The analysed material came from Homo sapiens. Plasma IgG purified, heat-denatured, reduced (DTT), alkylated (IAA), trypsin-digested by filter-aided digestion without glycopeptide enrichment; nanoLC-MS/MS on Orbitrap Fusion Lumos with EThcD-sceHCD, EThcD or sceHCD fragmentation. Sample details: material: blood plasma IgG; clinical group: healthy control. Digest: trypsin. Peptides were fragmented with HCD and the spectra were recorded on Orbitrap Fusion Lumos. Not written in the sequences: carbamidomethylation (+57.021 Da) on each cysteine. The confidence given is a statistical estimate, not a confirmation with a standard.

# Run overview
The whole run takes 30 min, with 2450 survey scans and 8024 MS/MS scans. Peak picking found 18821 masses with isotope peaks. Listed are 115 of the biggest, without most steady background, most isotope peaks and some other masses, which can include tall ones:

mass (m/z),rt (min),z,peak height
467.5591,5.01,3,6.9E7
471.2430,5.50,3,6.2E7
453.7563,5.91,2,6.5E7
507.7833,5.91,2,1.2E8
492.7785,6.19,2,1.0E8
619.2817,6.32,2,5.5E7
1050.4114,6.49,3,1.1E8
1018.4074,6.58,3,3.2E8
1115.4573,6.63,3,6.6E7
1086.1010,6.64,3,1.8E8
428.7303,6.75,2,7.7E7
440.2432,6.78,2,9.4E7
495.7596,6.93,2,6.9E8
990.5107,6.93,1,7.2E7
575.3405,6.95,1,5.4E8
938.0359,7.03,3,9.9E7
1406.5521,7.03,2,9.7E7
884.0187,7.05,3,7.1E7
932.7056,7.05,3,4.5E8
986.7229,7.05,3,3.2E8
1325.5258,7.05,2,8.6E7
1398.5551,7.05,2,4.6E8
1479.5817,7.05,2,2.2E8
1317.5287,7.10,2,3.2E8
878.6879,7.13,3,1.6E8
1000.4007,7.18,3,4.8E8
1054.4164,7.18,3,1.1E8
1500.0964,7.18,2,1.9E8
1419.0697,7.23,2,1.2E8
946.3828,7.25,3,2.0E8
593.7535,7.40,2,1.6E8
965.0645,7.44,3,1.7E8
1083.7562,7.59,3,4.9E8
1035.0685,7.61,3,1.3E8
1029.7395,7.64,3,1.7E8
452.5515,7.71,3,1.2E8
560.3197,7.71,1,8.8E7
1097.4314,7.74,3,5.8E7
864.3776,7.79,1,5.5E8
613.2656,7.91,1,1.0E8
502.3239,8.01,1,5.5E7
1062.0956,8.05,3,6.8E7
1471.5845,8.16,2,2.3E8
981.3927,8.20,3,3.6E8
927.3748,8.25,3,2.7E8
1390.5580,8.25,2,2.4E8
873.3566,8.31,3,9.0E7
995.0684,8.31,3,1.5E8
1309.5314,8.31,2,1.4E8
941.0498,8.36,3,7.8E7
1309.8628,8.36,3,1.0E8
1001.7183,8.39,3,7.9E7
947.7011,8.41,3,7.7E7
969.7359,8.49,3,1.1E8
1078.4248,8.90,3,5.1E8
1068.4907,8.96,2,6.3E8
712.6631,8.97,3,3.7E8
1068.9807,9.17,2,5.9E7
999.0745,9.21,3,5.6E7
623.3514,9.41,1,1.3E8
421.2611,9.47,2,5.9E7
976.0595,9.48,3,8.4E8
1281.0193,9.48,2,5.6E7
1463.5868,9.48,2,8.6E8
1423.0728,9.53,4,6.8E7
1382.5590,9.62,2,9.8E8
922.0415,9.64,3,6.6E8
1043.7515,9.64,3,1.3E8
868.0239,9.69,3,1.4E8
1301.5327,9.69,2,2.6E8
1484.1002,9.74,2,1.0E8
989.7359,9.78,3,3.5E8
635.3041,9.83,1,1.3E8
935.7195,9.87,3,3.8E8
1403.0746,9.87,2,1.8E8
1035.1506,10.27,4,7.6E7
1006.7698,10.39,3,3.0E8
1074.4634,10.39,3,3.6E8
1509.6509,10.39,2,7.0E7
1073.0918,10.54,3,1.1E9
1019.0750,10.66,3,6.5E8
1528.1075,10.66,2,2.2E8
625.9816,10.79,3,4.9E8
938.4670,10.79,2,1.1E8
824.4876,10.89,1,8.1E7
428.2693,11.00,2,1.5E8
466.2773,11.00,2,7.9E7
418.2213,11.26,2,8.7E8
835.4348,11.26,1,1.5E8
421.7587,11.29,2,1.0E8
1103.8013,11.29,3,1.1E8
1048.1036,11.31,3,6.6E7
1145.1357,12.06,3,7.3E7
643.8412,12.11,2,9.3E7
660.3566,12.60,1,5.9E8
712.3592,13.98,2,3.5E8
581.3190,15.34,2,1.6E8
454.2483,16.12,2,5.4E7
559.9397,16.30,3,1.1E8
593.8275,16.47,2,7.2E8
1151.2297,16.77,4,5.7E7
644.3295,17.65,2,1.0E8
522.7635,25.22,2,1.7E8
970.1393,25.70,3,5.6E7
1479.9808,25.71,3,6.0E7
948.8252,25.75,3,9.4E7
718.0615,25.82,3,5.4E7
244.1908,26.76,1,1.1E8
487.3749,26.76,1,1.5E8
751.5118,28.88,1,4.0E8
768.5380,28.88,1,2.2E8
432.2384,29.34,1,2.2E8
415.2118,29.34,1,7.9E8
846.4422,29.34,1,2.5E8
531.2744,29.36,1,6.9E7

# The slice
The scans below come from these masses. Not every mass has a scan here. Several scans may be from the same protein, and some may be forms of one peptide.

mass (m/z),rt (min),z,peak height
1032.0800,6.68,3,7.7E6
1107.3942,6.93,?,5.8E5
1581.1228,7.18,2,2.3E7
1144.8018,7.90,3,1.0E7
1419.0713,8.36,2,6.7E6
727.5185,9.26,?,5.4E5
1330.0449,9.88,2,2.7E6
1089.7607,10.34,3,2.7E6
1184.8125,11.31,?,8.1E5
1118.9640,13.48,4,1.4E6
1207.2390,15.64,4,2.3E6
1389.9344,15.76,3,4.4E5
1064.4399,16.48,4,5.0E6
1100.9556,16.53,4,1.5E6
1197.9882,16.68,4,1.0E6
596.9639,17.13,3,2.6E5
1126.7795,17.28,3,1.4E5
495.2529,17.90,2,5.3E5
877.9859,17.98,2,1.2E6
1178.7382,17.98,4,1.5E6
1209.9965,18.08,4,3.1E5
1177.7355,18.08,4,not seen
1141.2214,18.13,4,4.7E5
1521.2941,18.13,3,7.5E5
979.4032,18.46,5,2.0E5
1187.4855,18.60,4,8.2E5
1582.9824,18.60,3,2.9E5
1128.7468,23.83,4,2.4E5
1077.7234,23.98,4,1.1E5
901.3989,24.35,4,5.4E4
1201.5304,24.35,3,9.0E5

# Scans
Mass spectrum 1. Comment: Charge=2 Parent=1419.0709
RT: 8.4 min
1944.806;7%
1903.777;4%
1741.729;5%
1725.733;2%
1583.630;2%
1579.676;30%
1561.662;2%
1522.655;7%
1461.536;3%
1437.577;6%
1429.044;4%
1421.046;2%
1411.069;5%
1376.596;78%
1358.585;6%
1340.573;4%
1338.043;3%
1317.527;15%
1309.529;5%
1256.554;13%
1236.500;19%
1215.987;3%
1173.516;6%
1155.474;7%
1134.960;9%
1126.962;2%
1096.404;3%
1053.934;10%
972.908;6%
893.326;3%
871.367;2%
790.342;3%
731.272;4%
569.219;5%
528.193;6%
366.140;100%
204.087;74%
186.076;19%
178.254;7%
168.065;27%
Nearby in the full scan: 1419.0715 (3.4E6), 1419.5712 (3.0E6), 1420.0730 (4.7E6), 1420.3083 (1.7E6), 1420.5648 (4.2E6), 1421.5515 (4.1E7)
Best match: none found

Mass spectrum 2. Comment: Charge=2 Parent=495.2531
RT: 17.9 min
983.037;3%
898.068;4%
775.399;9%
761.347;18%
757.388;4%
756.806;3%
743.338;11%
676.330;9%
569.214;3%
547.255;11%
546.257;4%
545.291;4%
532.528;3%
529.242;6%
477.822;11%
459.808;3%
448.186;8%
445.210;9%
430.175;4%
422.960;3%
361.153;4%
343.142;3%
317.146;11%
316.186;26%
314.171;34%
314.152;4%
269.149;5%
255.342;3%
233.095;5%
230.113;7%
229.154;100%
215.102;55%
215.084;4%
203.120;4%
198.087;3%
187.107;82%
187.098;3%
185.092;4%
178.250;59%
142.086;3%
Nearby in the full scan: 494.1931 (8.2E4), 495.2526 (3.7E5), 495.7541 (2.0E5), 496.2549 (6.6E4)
Best match: AIEMLGGELG (40%); or other (60%)
From: Fumarate hydratase, mitochondrial (FH, P07954), if the peptide is right
Peak labels:
- y6, 545.291
- y7, 676.330
- b3, 314.171
- b4, 445.210

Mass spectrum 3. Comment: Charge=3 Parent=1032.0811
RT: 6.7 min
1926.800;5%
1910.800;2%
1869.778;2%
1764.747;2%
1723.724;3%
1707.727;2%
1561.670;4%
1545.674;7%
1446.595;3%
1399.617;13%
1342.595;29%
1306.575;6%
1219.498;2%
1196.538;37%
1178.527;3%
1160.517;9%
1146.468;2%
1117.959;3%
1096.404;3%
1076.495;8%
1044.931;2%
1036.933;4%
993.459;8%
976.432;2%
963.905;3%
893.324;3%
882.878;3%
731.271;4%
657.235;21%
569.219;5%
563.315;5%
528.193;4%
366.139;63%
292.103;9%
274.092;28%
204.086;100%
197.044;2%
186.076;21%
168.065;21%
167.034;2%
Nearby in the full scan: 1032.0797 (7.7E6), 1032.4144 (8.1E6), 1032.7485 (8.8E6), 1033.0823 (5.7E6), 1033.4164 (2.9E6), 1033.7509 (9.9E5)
Best match: unassigned

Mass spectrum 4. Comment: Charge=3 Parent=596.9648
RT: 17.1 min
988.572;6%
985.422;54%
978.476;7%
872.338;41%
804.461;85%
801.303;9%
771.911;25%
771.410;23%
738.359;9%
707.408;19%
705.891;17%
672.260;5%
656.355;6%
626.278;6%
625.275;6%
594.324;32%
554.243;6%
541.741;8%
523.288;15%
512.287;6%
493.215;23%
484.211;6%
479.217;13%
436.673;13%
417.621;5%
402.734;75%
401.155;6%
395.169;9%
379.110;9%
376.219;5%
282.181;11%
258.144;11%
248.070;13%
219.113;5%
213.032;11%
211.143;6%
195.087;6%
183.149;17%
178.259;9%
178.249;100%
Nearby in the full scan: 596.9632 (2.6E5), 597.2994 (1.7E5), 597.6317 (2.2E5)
Best match: SCMVGHEALPLAFTQK (99%)
From: Immunoglobulin alpha-2 heavy chain (P0DOX2) (or a close relative)
Peak labels:
- y3, 376.219
- y4, 523.288
- y5, 594.324
- y6, 707.408
- y7, 804.461
- y7^2+, 402.734
- y12^2+, 656.355
- y13^2+, 705.891
- y14^2+, 771.410
- b2, 248.070
- b3, 379.110
- b6, 672.260
- b7, 801.303
- b7^2+, 401.155
- b8, 872.338
- b8^2+, 436.673
- b9, 985.422
- b9^2+, 493.215
- b10^2+, 541.741
- y2-NH3, 258.144
- b9-H2O^2+, 484.211
- internal-LP-CO, 183.149
- internal-GH, 195.087
- internal-LP, 211.143
- internal-AF, 219.113
- internal-ALP, 282.181
- internal-GHEA, 395.169
- y14^2+ isotope, 771.911

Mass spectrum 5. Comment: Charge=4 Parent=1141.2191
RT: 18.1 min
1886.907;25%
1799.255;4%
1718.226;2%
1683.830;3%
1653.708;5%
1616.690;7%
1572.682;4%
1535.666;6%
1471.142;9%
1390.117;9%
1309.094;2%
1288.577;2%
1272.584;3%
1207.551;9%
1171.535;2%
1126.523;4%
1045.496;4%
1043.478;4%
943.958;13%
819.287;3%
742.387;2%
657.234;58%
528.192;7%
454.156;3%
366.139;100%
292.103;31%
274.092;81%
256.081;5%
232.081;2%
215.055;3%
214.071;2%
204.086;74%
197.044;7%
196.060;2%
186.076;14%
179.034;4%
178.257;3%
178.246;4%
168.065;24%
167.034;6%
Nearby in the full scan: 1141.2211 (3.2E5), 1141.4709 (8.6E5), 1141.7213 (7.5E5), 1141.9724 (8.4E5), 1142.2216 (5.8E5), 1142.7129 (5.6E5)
Best match: LANLTQGEDQYYLR with an N-glycan of about 2878 Da, composition not settled (90%)
From: Clusterin (CLU, P10909)
Peak labels:
- y5, 742.387
- y8, 1043.478
- y9, 1171.535
- y10, 1272.584
- ox HexNAc-2H2O, 168.065
- ox HexNAc-H2O, 186.076
- ox HexNAc, 204.086
- ox NeuAc-H2O, 274.092
- ox NeuAc, 292.103
- ox HexHexNAc, 366.139
- ox Hex2HexNAc, 528.192
- ox HexHexNAcNeuAc, 657.234
- Y1^2+, 943.958
- Y2^2+, 1045.496
- Y3^2+, 1126.523
- Y4^2+, 1207.551
- Y5^2+, 1288.577
- Y0, 1683.830
- Y1, 1886.907

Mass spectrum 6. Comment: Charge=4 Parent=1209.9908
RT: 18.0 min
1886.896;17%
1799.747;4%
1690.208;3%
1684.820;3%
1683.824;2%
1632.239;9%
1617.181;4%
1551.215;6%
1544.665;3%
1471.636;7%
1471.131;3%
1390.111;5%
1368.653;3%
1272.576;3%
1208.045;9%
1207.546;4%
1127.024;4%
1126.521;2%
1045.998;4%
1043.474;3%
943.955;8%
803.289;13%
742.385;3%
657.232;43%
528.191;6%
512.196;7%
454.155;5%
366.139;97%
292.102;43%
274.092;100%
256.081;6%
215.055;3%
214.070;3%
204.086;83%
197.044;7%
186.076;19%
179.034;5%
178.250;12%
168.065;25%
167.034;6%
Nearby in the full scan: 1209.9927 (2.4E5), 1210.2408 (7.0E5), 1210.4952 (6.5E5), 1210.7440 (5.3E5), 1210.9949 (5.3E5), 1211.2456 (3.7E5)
Best match: LANLTQGEDQYYLR carrying about 3153 Da of N-glycan of unsettled composition (90%)
From: Clusterin (CLU, P10909)
Peak labels:
- y5, 742.385
- y8, 1043.474
- y10, 1272.576
- y11-NH3, 1368.653
- ox HexNAc-2H2O, 168.065
- ox HexNAc-H2O, 186.076
- ox HexNAc, 204.086
- ox NeuAc-H2O, 274.092
- ox NeuAc, 292.102
- ox HexHexNAc, 366.139
- ox HexHexNAcFuc, 512.196
- ox Hex2HexNAc, 528.191
- ox HexHexNAcNeuAc, 657.232
- Y1^2+, 943.955
- Y3^2+, 1126.521
- Y4^2+, 1207.546
- Y0, 1683.824
- Y1, 1886.896
- Y3^2+ isotope, 1127.024
- Y4^2+ isotope, 1208.045
- Y0 isotope, 1684.820

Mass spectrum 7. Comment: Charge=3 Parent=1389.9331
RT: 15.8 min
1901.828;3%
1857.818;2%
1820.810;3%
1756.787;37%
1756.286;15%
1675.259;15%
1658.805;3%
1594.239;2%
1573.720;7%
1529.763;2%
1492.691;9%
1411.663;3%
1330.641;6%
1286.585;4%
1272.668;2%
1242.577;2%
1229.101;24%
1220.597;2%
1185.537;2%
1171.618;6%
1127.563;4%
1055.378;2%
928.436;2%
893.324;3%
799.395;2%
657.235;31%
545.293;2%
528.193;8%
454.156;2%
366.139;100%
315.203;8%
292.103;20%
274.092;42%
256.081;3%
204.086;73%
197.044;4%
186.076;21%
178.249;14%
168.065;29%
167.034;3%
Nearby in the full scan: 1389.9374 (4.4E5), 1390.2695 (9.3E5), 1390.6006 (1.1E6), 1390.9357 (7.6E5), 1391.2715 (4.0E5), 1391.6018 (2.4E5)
Best match: ADGTVNQIEGEATPVN[Glycan:HexNAc4Hex5NeuAc1]LTEPAK (90%)
From: Apolipoprotein D (APOD, P05090)
Peak labels:
- y3, 315.203
- y5, 545.293
- b8, 799.395
- b9, 928.436
- b12, 1185.537
- b13, 1286.585
- ox HexNAc-2H2O, 168.065
- ox HexNAc-H2O, 186.076
- ox HexNAc, 204.086
- ox NeuAc-H2O, 274.092
- ox NeuAc, 292.103
- ox HexHexNAc, 366.139
- ox Hex2HexNAc, 528.193
- ox HexHexNAcNeuAc, 657.235
- Y0^2+, 1127.563
- Y1^2+, 1229.101
- Y2^2+, 1330.641
- Y3^2+, 1411.663
- Y4^2+, 1492.691
- Y5^2+, 1573.720

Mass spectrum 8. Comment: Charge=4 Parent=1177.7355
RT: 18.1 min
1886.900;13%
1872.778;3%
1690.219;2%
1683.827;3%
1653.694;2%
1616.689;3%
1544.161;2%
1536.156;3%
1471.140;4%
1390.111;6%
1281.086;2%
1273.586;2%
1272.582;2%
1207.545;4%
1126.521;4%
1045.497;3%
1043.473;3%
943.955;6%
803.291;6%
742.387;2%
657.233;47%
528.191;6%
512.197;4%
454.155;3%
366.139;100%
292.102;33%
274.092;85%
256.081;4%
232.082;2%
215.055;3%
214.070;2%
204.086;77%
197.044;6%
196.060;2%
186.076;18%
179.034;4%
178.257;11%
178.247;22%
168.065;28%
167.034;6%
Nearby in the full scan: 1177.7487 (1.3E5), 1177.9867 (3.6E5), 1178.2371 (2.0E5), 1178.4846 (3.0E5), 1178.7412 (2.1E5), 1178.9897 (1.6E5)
Best match: LANLTQGEDQYYLR, glycosylated (about 3024 Da of glycan, composition uncertain) (90%)
From: Clusterin (CLU, P10909)
Peak labels:
- y5, 742.387
- y8, 1043.473
- y10, 1272.582
- ox HexNAc-2H2O, 168.065
- ox HexNAc-H2O, 186.076
- ox HexNAc, 204.086
- ox NeuAc-H2O, 274.092
- ox NeuAc, 292.102
- ox HexHexNAc, 366.139
- ox HexHexNAcFuc, 512.197
- ox Hex2HexNAc, 528.191
- ox HexHexNAcNeuAc, 657.233
- Y1^2+, 943.955
- Y2^2+, 1045.497
- Y3^2+, 1126.521
- Y4^2+, 1207.545
- Y0, 1683.827
- Y1, 1886.900
- y10 isotope, 1273.586

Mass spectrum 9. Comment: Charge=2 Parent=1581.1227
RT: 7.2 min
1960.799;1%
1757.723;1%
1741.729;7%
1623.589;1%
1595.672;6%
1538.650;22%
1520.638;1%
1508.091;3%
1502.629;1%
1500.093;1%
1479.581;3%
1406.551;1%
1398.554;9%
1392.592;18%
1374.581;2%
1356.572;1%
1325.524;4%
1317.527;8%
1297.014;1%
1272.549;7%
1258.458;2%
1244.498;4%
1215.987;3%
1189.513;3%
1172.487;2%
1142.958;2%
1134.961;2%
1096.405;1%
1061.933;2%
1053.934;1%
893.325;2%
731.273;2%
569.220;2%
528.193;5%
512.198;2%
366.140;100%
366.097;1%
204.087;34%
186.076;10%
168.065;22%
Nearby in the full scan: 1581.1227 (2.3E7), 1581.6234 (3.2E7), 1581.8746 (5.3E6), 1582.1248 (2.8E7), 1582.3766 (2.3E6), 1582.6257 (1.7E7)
Best match: no peptide assigned

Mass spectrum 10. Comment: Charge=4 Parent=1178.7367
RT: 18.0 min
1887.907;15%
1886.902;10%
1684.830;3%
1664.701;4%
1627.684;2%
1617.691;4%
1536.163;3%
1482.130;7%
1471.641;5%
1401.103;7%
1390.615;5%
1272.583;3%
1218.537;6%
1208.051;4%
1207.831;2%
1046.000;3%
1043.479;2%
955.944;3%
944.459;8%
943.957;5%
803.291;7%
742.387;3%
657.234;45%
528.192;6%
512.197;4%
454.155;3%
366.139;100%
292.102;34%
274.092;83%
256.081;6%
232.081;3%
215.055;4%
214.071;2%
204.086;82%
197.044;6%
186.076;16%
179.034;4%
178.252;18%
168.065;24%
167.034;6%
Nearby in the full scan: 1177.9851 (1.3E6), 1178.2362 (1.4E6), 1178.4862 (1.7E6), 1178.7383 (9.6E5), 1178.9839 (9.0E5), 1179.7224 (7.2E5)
Best match: unidentified

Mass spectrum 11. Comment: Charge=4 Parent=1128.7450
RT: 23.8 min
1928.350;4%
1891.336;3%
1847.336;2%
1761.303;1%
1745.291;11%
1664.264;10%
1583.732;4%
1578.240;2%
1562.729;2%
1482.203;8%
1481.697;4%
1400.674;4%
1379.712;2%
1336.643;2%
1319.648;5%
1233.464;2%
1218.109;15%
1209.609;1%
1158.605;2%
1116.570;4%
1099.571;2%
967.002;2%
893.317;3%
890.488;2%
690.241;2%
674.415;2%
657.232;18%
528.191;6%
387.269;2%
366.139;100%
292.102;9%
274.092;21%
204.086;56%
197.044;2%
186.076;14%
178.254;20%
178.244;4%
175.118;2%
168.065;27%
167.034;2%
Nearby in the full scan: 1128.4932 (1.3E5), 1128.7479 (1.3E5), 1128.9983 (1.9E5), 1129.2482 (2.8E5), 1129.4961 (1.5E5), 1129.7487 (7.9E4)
Best match: LDAPTNLQFVN[Glycan:HexNAc5Hex6NeuAc1]ETDSTVLVR with an M+1 precursor (90%)
From: Fibronectin (FN1, P02751)
Peak labels:
- y1, 175.118
- y3, 387.269
- y6, 674.415
- y8, 890.488
- y12, 1379.712
- y17^2+, 967.002
- b10, 1099.571
- ox HexNAc-2H2O, 168.065
- ox HexNAc-H2O, 186.076
- ox HexNAc, 204.086
- ox NeuAc-H2O, 274.092
- ox NeuAc, 292.102
- ox HexHexNAc, 366.139
- ox Hex2HexNAc, 528.191
- ox HexHexNAcNeuAc, 657.232
- Y1^2+, 1218.109
- Y2^2+, 1319.648
- Y3^2+, 1400.674
- Y4^2+, 1481.697
- Y5^2+, 1562.729
- Y4^2+ isotope, 1482.203

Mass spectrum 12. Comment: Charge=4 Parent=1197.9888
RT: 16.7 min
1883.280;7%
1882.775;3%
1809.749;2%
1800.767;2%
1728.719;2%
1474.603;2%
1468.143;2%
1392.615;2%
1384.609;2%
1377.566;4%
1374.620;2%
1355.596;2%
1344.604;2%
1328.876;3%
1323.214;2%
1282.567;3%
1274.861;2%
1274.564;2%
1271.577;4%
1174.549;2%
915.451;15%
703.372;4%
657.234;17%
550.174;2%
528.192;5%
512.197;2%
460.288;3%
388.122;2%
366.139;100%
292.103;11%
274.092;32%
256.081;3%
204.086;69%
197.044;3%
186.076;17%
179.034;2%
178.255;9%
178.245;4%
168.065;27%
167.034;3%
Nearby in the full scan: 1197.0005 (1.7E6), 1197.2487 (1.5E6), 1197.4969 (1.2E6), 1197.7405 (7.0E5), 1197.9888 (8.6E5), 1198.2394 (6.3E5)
Best match: GLTFQQNASSMCVPDQDTAIR plus an N-glycan near 2450 Da; its composition is open (90%)
From: Immunoglobulin heavy constant mu (IGHM, P01871) (or a close relative)
Peak labels:
- y4, 460.288
- y6, 703.372
- y8, 915.451
- y10, 1174.549
- y12, 1392.615
- y12-H2O, 1374.620
- ox HexNAc-2H2O, 168.065
- ox HexNAc-H2O, 186.076
- ox HexNAc, 204.086
- ox NeuAc-H2O, 274.092
- ox NeuAc, 292.103
- ox HexHexNAc, 366.139
- ox HexHexNAcFuc, 512.197
- ox Hex2HexNAc, 528.192
- ox HexHexNAcNeuAc, 657.234
- Y1^2+, 1271.577
- Y1+Fuc^2+, 1344.604

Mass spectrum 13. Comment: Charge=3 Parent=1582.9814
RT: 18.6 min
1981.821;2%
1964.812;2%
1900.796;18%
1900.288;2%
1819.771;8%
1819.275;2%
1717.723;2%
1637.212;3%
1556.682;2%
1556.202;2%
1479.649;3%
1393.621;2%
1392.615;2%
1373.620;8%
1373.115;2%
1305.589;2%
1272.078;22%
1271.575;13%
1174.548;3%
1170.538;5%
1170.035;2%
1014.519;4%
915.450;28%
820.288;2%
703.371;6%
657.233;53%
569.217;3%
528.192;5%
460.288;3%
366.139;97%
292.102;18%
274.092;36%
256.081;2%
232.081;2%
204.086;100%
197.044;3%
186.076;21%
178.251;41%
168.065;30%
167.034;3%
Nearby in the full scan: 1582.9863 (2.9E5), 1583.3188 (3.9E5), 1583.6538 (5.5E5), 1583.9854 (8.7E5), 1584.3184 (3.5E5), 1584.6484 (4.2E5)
Best match: GLTFQQN[Glycan:HexNAc5Hex5NeuAc2]ASSMCVPDQDTAIR (90%)
From: Immunoglobulin heavy constant mu (IGHM, P01871) (or a close relative)
Peak labels:
- y4, 460.288
- y6, 703.371
- y8, 915.450
- y9, 1014.519
- y10, 1174.548
- y11, 1305.589
- y12, 1392.615
- y13, 1479.649
- ox HexNAc-2H2O, 168.065
- ox HexNAc-H2O, 186.076
- ox HexNAc, 204.086
- ox NeuAc-H2O, 274.092
- ox NeuAc, 292.102
- ox HexHexNAc, 366.139
- ox Hex2HexNAc, 528.192
- ox HexHexNAcNeuAc, 657.233
- Y0^2+, 1170.035
- Y1^2+, 1271.575
- Y2^2+, 1373.115
- Y0^2+ isotope, 1170.538
- Y1^2+ isotope, 1272.078
- y12 isotope, 1393.621

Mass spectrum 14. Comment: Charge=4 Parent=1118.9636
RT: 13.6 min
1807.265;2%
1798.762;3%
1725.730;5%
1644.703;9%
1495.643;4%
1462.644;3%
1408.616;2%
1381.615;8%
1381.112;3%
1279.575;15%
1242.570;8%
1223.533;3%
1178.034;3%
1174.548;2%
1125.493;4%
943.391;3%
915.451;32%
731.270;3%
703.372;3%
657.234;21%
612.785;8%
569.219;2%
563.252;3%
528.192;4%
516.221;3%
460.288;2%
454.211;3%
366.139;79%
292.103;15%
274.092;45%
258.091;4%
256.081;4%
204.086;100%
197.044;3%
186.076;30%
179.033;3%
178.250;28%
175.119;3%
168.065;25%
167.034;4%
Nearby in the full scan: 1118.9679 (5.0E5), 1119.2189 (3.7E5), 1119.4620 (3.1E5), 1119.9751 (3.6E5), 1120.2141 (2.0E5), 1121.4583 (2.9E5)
Best match: GLTFQQNASSM[Oxidation]CVPDQDTAIR, glycosylated (about 2118 Da of glycan, composition uncertain) (90%)
From: Immunoglobulin heavy constant mu (IGHM, P01871) (or a close relative)
Peak labels:
- y1, 175.119
- y4, 460.288
- y6, 703.372
- y8, 915.451
- y10, 1174.548
- y12, 1408.616
- y13, 1495.643
- ox HexNAc-2H2O, 168.065
- ox HexNAc-H2O, 186.076
- ox HexNAc, 204.086
- ox HexHexNAc, 366.139
- ox Hex2HexNAc, 528.192
- Y0^2+, 1178.034
- Y1^2+, 1279.575
- Y2^2+, 1381.112
- Y2^2+ isotope, 1381.615

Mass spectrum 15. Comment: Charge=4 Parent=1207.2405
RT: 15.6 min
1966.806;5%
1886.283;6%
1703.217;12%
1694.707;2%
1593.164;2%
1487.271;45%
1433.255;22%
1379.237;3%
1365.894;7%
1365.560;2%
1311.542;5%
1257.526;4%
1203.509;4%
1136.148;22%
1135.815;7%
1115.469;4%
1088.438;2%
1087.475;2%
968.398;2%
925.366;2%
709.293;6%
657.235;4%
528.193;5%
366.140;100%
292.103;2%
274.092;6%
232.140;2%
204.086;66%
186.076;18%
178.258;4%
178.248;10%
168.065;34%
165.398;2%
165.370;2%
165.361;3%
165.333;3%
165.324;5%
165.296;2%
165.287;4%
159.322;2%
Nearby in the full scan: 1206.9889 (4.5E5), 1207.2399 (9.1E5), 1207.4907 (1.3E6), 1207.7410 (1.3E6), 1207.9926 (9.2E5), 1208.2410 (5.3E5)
Best match: GGNSNGALCHFPFLYNNHNYTDCTSEGR carrying about 1623 Da of N-glycan of unsettled composition, taking the precursor as the M+1 isotope peak (90%)
From: Fibronectin (FN1, P02751)
Peak labels:
- y2, 232.140
- y6, 709.293
- y8, 925.366
- y9, 1088.438
- b10, 968.398
- b11, 1115.469
- y20-H2O^2+, 1257.526
- a11, 1087.475
- ox HexNAc-2H2O, 168.065
- ox HexNAc-H2O, 186.076
- ox HexNAc, 204.086
- ox HexHexNAc, 366.140
- ox Hex2HexNAc, 528.193
- Y1^3+, 1135.815
- Y2^3+, 1203.509
- Y4^3+, 1311.542
- Y5^3+, 1365.560
- Y1^2+, 1703.217
- Y4^2+, 1966.806
- Y1^3+ isotope, 1136.148
- Y5^3+ isotope, 1365.894

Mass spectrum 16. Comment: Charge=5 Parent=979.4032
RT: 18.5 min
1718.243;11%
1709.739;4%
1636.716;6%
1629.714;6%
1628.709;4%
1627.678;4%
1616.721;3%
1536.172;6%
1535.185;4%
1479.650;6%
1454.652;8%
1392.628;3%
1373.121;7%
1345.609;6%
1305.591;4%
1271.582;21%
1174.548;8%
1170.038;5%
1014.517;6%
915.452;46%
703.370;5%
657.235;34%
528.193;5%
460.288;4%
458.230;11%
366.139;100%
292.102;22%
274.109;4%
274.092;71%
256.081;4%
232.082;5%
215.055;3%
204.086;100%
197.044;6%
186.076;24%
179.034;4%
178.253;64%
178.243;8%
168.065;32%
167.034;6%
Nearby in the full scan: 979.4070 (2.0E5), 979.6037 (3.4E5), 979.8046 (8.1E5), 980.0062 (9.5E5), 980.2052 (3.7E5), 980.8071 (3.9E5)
Best match: GLTFQQN[Glycan:HexNAc5Hex5Fuc1NeuAc2]ASSMCVPDQDTAIR (90%)
From: Immunoglobulin heavy constant mu (IGHM, P01871) (or a close relative)
Peak labels:
- y4, 460.288
- y6, 703.370
- y8, 915.452
- y8^2+, 458.230
- y9, 1014.517
- y10, 1174.548
- y11, 1305.591
- y12, 1392.628
- y13, 1479.650
- b15, 1636.716
- ox HexNAc-2H2O, 168.065
- ox HexNAc-H2O, 186.076
- ox HexNAc, 204.086
- ox NeuAc-H2O, 274.092
- ox NeuAc, 292.102
- ox HexHexNAc, 366.139
- ox Hex2HexNAc, 528.193
- ox HexHexNAcNeuAc, 657.235
- Y0^2+, 1170.038
- Y1^2+, 1271.582
- Y2^2+, 1373.121
- Y4^2+, 1535.185

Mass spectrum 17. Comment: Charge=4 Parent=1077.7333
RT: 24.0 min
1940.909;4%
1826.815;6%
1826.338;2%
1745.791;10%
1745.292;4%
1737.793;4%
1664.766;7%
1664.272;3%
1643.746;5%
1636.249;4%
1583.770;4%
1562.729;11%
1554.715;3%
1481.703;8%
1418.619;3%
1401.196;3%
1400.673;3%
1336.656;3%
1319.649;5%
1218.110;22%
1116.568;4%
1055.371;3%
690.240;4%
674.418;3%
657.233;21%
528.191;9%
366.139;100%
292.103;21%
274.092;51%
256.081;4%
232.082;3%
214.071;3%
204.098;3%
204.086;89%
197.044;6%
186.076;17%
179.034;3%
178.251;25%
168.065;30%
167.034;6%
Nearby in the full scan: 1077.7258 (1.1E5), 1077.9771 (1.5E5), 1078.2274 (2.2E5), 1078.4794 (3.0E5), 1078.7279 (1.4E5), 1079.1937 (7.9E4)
Best match: no reliable match

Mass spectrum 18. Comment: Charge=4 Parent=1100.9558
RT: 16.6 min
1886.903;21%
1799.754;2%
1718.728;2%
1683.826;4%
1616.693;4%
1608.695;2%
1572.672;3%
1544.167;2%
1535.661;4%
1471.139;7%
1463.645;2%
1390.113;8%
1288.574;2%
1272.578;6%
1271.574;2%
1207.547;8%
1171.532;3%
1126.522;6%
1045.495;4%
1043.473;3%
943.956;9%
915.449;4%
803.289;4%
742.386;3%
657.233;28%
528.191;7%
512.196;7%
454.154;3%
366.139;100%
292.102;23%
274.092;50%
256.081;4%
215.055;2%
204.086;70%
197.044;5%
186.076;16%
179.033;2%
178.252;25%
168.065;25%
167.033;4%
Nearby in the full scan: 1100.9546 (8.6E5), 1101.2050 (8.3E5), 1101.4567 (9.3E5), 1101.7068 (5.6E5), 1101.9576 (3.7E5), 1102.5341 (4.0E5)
Best match: LAN[Glycan:HexNAc5Hex6Fuc1NeuAc2]LTQGEDQYYLR with an M+1 precursor (90%)
From: Clusterin (CLU, P10909)
Peak labels:
- y5, 742.386
- y8, 1043.473
- y9, 1171.532
- y10, 1272.578
- ox HexNAc-2H2O, 168.065
- ox HexNAc-H2O, 186.076
- ox HexNAc, 204.086
- ox NeuAc-H2O, 274.092
- ox NeuAc, 292.102
- ox HexHexNAc, 366.139
- ox HexHexNAcFuc, 512.196
- ox Hex2HexNAc, 528.191
- ox HexHexNAcNeuAc, 657.233
- Y1^2+, 943.956
- Y2^2+, 1045.495
- Y3^2+, 1126.522
- Y4^2+, 1207.547
- Y5^2+, 1288.574
- Y0, 1683.826
- Y1, 1886.903

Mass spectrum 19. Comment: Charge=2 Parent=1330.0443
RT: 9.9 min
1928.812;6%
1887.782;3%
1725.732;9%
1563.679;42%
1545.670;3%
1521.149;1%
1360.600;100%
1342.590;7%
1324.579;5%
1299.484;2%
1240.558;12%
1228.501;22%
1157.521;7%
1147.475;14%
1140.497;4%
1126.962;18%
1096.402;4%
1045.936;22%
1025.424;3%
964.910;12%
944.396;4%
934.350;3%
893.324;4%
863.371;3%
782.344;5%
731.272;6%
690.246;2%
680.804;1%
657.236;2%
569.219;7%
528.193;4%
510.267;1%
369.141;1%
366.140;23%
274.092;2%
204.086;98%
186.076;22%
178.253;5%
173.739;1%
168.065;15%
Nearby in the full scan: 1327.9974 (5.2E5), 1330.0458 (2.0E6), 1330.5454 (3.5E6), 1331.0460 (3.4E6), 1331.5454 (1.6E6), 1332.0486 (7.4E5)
Best match: unknown

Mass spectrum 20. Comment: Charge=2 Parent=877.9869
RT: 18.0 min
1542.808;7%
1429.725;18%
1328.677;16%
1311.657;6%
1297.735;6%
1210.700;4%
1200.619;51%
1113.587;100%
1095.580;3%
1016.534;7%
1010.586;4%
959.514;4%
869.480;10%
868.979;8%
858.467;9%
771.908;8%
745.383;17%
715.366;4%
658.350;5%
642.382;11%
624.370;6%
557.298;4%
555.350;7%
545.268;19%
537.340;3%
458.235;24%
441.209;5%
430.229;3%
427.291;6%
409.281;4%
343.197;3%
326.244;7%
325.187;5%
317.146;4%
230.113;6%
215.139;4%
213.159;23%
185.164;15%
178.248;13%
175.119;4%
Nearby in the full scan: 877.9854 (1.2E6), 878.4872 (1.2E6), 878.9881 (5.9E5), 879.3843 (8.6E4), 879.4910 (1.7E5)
Best match: IVLTQSPGTLSLSPGER (99%)
From: Immunoglobulin kappa variable 3-20 (IGKV3-20, P01619)
Peak labels:
- y1, 175.119
- y4, 458.235
- y5, 545.268
- y6, 658.350
- y7, 745.383
- y8, 858.467
- y9, 959.514
- y10, 1016.534
- y11, 1113.587
- y11^2+, 557.298
- y12, 1200.619
- y13, 1328.677
- y14, 1429.725
- y14^2+, 715.366
- y15, 1542.808
- y15^2+, 771.908
- b2, 213.159
- b3, 326.244
- b4, 427.291
- b5, 555.350
- b6, 642.382
- b10, 1010.586
- b12, 1210.700
- b13, 1297.735
- y4-NH3, 441.209
- y11-H2O, 1095.580
- y13-NH3, 1311.657
- b4-H2O, 409.281
- b5-H2O, 537.340
- b6-H2O, 624.370
- a2, 185.164
- precursor-H2O^2+, 868.979
- internal-LT, 215.139
- internal-TQ, 230.113
- internal-TQS, 317.146
- internal-LTQ-H2O, 325.187
- internal-LTQ, 343.197
- internal-LTQS, 430.229
- precursor-H2O^2+ isotope, 869.480

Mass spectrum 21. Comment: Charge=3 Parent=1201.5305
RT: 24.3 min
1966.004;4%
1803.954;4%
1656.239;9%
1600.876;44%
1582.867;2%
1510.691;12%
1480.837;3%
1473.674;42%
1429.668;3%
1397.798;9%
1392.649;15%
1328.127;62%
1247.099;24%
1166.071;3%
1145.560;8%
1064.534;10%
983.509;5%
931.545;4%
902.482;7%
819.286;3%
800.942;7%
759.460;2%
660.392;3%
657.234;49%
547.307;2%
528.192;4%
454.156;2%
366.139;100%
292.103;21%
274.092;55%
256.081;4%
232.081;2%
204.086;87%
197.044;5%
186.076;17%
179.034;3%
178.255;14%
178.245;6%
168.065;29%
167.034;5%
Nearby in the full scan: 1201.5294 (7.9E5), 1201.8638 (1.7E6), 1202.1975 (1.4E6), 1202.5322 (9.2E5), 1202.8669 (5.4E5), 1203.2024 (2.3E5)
Best match: VPGN[Glycan:HexNAc4Hex5NeuAc2]VTAVLGETLK (90%)
From: Polymeric immunoglobulin receptor (PIGR, P01833)
Peak labels:
- y5, 547.307
- y6, 660.392
- y7, 759.460
- y9, 931.545
- ox HexNAc-2H2O, 168.065
- ox HexNAc-H2O, 186.076
- ox HexNAc, 204.086
- ox NeuAc-H2O, 274.092
- ox NeuAc, 292.103
- ox HexHexNAc, 366.139
- ox Hex2HexNAc, 528.192
- ox HexHexNAcNeuAc, 657.234
- Y1^2+, 800.942
- Y2^2+, 902.482
- Y3^2+, 983.509
- Y4^2+, 1064.534
- Y5^2+, 1145.560
- Y0, 1397.798
- Y1, 1600.876
- Y2, 1803.954
- Y3, 1966.004

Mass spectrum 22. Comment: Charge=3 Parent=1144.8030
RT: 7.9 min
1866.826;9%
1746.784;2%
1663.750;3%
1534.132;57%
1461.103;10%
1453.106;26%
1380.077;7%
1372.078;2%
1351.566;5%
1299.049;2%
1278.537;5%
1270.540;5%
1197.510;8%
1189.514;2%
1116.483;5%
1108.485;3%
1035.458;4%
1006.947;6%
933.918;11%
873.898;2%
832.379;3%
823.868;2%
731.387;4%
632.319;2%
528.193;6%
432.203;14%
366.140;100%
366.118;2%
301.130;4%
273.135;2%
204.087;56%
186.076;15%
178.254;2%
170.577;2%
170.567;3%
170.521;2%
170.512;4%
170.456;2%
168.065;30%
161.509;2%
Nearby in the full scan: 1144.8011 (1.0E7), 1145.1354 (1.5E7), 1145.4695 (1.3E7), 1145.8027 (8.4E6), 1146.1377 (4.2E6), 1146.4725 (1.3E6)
Best match: HYTN[Glycan:HexNAc4Hex5Fuc1]SSQDVTVPCR (90%)
From: Immunoglobulin alpha-2 heavy chain (P0DOX2) (or a close relative)
Peak labels:
- y3, 432.203
- y5, 632.319
- y6, 731.387
- b2, 301.130
- a2, 273.135
- ox HexNAc-2H2O, 168.065
- ox HexNAc-H2O, 186.076
- ox HexNAc, 204.087
- ox HexHexNAc, 366.140
- ox Hex2HexNAc, 528.193
- Y0^2+, 832.379
- Y1^2+, 933.918
- Y1+Fuc^2+, 1006.947
- Y2^2+, 1035.458
- Y2+Fuc^2+, 1108.485
- Y3^2+, 1116.483
- Y4^2+, 1197.510
- Y5^2+, 1278.537
- Y0, 1663.750
- Y1, 1866.826

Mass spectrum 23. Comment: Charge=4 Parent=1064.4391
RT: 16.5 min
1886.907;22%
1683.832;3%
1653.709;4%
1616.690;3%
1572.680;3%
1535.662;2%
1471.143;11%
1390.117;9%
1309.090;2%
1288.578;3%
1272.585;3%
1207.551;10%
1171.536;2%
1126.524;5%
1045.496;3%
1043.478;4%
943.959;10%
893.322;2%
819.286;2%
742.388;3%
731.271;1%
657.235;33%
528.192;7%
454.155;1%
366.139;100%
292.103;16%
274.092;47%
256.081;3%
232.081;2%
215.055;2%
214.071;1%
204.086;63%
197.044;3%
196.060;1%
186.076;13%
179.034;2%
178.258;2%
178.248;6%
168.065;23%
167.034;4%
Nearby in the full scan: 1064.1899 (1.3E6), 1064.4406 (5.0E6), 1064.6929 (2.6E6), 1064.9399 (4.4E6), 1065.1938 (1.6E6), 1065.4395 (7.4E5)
Best match: LAN[Glycan:HexNAc5Hex6NeuAc2]LTQGEDQYYLR with an M+1 precursor (90%)
From: Clusterin (CLU, P10909)
Peak labels:
- y5, 742.388
- y8, 1043.478
- y9, 1171.536
- y10, 1272.585
- ox HexNAc-2H2O, 168.065
- ox HexNAc-H2O, 186.076
- ox HexNAc, 204.086
- ox NeuAc-H2O, 274.092
- ox NeuAc, 292.103
- ox HexHexNAc, 366.139
- ox Hex2HexNAc, 528.192
- ox HexHexNAcNeuAc, 657.235
- Y1^2+, 943.959
- Y2^2+, 1045.496
- Y3^2+, 1126.524
- Y4^2+, 1207.551
- Y5^2+, 1288.578
- Y0, 1683.832
- Y1, 1886.907

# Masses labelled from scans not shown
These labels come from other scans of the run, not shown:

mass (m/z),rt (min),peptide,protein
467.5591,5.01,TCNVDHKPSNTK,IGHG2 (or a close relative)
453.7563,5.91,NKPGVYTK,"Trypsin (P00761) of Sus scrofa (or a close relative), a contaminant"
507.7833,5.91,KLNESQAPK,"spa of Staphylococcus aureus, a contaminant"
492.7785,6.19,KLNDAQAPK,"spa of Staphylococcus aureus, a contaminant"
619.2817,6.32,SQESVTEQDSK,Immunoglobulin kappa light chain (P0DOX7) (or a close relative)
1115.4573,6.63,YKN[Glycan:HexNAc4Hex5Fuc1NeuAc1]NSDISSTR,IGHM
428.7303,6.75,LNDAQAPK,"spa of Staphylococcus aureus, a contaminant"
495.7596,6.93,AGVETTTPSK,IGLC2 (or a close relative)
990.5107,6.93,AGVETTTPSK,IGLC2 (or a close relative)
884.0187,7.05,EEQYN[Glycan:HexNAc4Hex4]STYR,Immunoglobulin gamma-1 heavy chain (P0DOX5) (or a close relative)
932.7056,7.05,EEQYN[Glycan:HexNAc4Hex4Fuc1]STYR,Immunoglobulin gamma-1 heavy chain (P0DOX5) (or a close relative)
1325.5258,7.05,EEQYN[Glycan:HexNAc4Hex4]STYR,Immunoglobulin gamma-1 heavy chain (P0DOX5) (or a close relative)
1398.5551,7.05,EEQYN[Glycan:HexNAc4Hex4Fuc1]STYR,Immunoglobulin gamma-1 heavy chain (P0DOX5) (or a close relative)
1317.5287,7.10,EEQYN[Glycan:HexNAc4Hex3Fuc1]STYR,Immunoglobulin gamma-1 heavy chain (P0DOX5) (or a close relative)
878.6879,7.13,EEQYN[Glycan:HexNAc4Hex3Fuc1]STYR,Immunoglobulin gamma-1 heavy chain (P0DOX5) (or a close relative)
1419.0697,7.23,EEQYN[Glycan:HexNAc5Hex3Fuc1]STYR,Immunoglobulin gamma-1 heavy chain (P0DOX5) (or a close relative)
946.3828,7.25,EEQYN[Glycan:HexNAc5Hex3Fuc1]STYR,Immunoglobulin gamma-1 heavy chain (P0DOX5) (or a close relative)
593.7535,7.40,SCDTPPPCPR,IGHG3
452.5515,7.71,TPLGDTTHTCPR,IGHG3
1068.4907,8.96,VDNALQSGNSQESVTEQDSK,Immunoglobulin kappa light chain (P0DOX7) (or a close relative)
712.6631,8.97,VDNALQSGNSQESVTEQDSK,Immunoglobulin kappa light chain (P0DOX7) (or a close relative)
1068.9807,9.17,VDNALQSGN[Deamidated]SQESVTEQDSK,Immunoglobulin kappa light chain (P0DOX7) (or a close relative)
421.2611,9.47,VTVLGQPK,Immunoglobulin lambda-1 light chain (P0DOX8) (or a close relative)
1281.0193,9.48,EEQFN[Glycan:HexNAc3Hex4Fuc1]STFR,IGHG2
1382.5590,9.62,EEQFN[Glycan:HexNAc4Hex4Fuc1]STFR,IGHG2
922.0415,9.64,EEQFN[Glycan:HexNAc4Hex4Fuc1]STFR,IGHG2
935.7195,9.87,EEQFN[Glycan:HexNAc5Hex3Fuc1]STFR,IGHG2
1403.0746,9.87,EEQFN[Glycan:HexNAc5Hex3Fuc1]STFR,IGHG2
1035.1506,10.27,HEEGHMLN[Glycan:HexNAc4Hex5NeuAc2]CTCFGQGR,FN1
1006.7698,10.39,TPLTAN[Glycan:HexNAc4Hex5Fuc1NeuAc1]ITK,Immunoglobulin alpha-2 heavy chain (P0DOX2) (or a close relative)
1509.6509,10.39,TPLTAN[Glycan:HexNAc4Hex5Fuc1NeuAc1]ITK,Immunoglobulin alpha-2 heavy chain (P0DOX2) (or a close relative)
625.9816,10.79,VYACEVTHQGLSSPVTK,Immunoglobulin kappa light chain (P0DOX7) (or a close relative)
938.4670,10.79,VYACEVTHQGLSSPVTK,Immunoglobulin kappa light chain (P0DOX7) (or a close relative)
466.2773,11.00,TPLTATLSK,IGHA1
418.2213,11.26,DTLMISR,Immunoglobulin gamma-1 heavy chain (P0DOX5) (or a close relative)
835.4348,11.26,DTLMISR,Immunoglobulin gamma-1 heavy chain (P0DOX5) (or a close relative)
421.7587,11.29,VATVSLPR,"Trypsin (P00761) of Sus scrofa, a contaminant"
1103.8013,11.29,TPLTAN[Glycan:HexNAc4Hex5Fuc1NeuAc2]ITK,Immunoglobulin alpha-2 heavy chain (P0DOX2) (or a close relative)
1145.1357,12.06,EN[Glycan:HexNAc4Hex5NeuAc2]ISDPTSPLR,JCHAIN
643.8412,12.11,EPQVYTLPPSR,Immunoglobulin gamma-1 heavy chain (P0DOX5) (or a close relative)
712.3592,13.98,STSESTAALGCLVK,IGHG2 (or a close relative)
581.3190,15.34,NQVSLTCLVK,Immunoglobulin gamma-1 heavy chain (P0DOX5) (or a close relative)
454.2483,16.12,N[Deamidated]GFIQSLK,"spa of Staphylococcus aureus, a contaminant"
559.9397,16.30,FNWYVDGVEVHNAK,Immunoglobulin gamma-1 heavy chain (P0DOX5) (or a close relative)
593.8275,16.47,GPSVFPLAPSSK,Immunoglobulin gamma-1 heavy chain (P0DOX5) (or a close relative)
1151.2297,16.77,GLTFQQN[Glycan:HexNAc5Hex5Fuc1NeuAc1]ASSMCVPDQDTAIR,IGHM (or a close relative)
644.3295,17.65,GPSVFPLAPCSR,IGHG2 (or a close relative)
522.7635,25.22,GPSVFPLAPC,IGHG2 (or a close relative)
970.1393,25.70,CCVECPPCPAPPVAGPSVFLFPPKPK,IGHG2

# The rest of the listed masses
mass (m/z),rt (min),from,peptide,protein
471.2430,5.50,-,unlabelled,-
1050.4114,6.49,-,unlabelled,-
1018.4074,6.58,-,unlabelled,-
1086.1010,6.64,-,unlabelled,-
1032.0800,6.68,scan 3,unlabelled,-
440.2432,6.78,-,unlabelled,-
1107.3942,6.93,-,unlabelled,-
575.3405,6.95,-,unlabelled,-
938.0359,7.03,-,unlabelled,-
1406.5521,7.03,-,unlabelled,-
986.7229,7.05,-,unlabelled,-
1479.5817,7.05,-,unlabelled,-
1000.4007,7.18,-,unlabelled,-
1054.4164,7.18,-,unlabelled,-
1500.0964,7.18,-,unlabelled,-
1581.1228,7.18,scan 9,unlabelled,-
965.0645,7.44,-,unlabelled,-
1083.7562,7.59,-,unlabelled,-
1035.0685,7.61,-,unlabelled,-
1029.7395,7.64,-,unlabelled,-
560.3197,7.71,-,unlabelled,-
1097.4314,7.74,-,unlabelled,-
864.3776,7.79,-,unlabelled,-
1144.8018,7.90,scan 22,HYTN[Glycan:HexNAc4Hex5Fuc1]SSQDVTVPCR,Immunoglobulin alpha-2 heavy chain (P0DOX2) (or a close relative)
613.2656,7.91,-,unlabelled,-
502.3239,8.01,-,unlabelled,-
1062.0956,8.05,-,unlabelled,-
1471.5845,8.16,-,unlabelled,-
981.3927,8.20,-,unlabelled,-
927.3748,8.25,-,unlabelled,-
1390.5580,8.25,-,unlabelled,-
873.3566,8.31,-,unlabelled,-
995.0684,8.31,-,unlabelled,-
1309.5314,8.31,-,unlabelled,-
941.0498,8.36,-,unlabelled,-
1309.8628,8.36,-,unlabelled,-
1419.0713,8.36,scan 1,unlabelled,-
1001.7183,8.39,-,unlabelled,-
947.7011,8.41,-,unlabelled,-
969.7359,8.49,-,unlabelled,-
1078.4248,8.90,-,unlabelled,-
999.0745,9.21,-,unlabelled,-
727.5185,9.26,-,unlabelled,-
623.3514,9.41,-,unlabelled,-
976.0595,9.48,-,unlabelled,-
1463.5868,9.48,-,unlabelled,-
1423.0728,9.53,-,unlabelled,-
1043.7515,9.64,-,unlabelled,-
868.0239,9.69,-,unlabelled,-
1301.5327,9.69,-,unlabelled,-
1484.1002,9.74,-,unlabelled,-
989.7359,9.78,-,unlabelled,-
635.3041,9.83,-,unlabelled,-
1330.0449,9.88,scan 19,unlabelled,-
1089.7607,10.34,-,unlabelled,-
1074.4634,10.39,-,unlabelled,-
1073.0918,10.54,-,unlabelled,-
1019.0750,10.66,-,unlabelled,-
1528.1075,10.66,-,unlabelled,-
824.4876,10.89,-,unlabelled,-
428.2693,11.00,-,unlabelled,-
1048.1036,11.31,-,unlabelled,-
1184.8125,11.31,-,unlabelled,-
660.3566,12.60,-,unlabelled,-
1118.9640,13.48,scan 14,"GLTFQQNASSM[Oxidation]CVPDQDTAIR, glycosylated (about 2118 Da of glycan, composition uncertain)",IGHM (or a close relative)
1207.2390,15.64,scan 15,"GGNSNGALCHFPFLYNNHNYTDCTSEGR carrying about 1623 Da of N-glycan of unsettled composition, taking the precursor as the M+1 isotope peak",FN1
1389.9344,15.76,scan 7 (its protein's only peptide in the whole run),ADGTVNQIEGEATPVN[Glycan:HexNAc4Hex5NeuAc1]LTEPAK,APOD (rests on one peptide)
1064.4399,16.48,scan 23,LAN[Glycan:HexNAc5Hex6NeuAc2]LTQGEDQYYLR with an M+1 precursor,CLU
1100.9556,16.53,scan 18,LAN[Glycan:HexNAc5Hex6Fuc1NeuAc2]LTQGEDQYYLR with an M+1 precursor,CLU
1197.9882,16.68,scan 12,"GLTFQQNASSMCVPDQDTAIR, glycosylated (about 2450 Da of glycan, composition uncertain)",IGHM (or a close relative)
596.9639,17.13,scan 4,SCMVGHEALPLAFTQK,Immunoglobulin alpha-2 heavy chain (P0DOX2) (or a close relative)
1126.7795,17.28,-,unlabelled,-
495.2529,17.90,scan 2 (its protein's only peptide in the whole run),AIEMLGGELG (only a guess),"FH, if the peptide is right (rests on one peptide)"
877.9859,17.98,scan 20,IVLTQSPGTLSLSPGER,IGKV3-20
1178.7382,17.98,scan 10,unlabelled,-
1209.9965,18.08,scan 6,LANLTQGEDQYYLR plus an N-glycan near 3153 Da; its composition is open,CLU
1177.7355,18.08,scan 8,LANLTQGEDQYYLR plus an N-glycan near 3024 Da; its composition is open,CLU
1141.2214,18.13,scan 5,"LANLTQGEDQYYLR, glycosylated (about 2878 Da of glycan, composition uncertain)",CLU
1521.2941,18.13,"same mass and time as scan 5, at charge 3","LANLTQGEDQYYLR with an N-glycan of about 2878 Da, composition not settled",CLU
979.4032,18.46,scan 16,GLTFQQN[Glycan:HexNAc5Hex5Fuc1NeuAc2]ASSMCVPDQDTAIR,IGHM (or a close relative)
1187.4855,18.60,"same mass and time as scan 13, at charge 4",GLTFQQN[Glycan:HexNAc5Hex5NeuAc2]ASSMCVPDQDTAIR,IGHM (or a close relative)
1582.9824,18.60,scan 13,GLTFQQN[Glycan:HexNAc5Hex5NeuAc2]ASSMCVPDQDTAIR,IGHM (or a close relative)
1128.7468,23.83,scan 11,LDAPTNLQFVN[Glycan:HexNAc5Hex6NeuAc1]ETDSTVLVR with an M+1 precursor,FN1
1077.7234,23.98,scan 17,unlabelled,-
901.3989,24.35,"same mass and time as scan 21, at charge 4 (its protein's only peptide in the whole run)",VPGN[Glycan:HexNAc4Hex5NeuAc2]VTAVLGETLK,PIGR (rests on one peptide)
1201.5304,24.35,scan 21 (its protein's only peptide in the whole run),VPGN[Glycan:HexNAc4Hex5NeuAc2]VTAVLGETLK,PIGR (rests on one peptide)
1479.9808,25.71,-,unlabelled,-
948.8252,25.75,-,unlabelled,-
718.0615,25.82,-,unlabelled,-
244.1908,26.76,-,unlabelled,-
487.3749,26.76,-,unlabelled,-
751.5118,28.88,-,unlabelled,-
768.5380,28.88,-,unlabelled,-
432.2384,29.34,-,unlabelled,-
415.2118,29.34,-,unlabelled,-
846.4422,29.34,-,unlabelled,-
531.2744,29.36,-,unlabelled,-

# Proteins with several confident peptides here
- Scans 4 and 22: 2 peptides of Immunoglobulin alpha-2 heavy chain (P0DOX2). These scans cover residues 204-217 and 414-429 of its 455 residues. Each could also come from a close relative.
- Scans 11 and 15: 2 peptides of Fibronectin (FN1, P02751). These scans cover residues 412-439 and 997-1016 of its 2477 residues.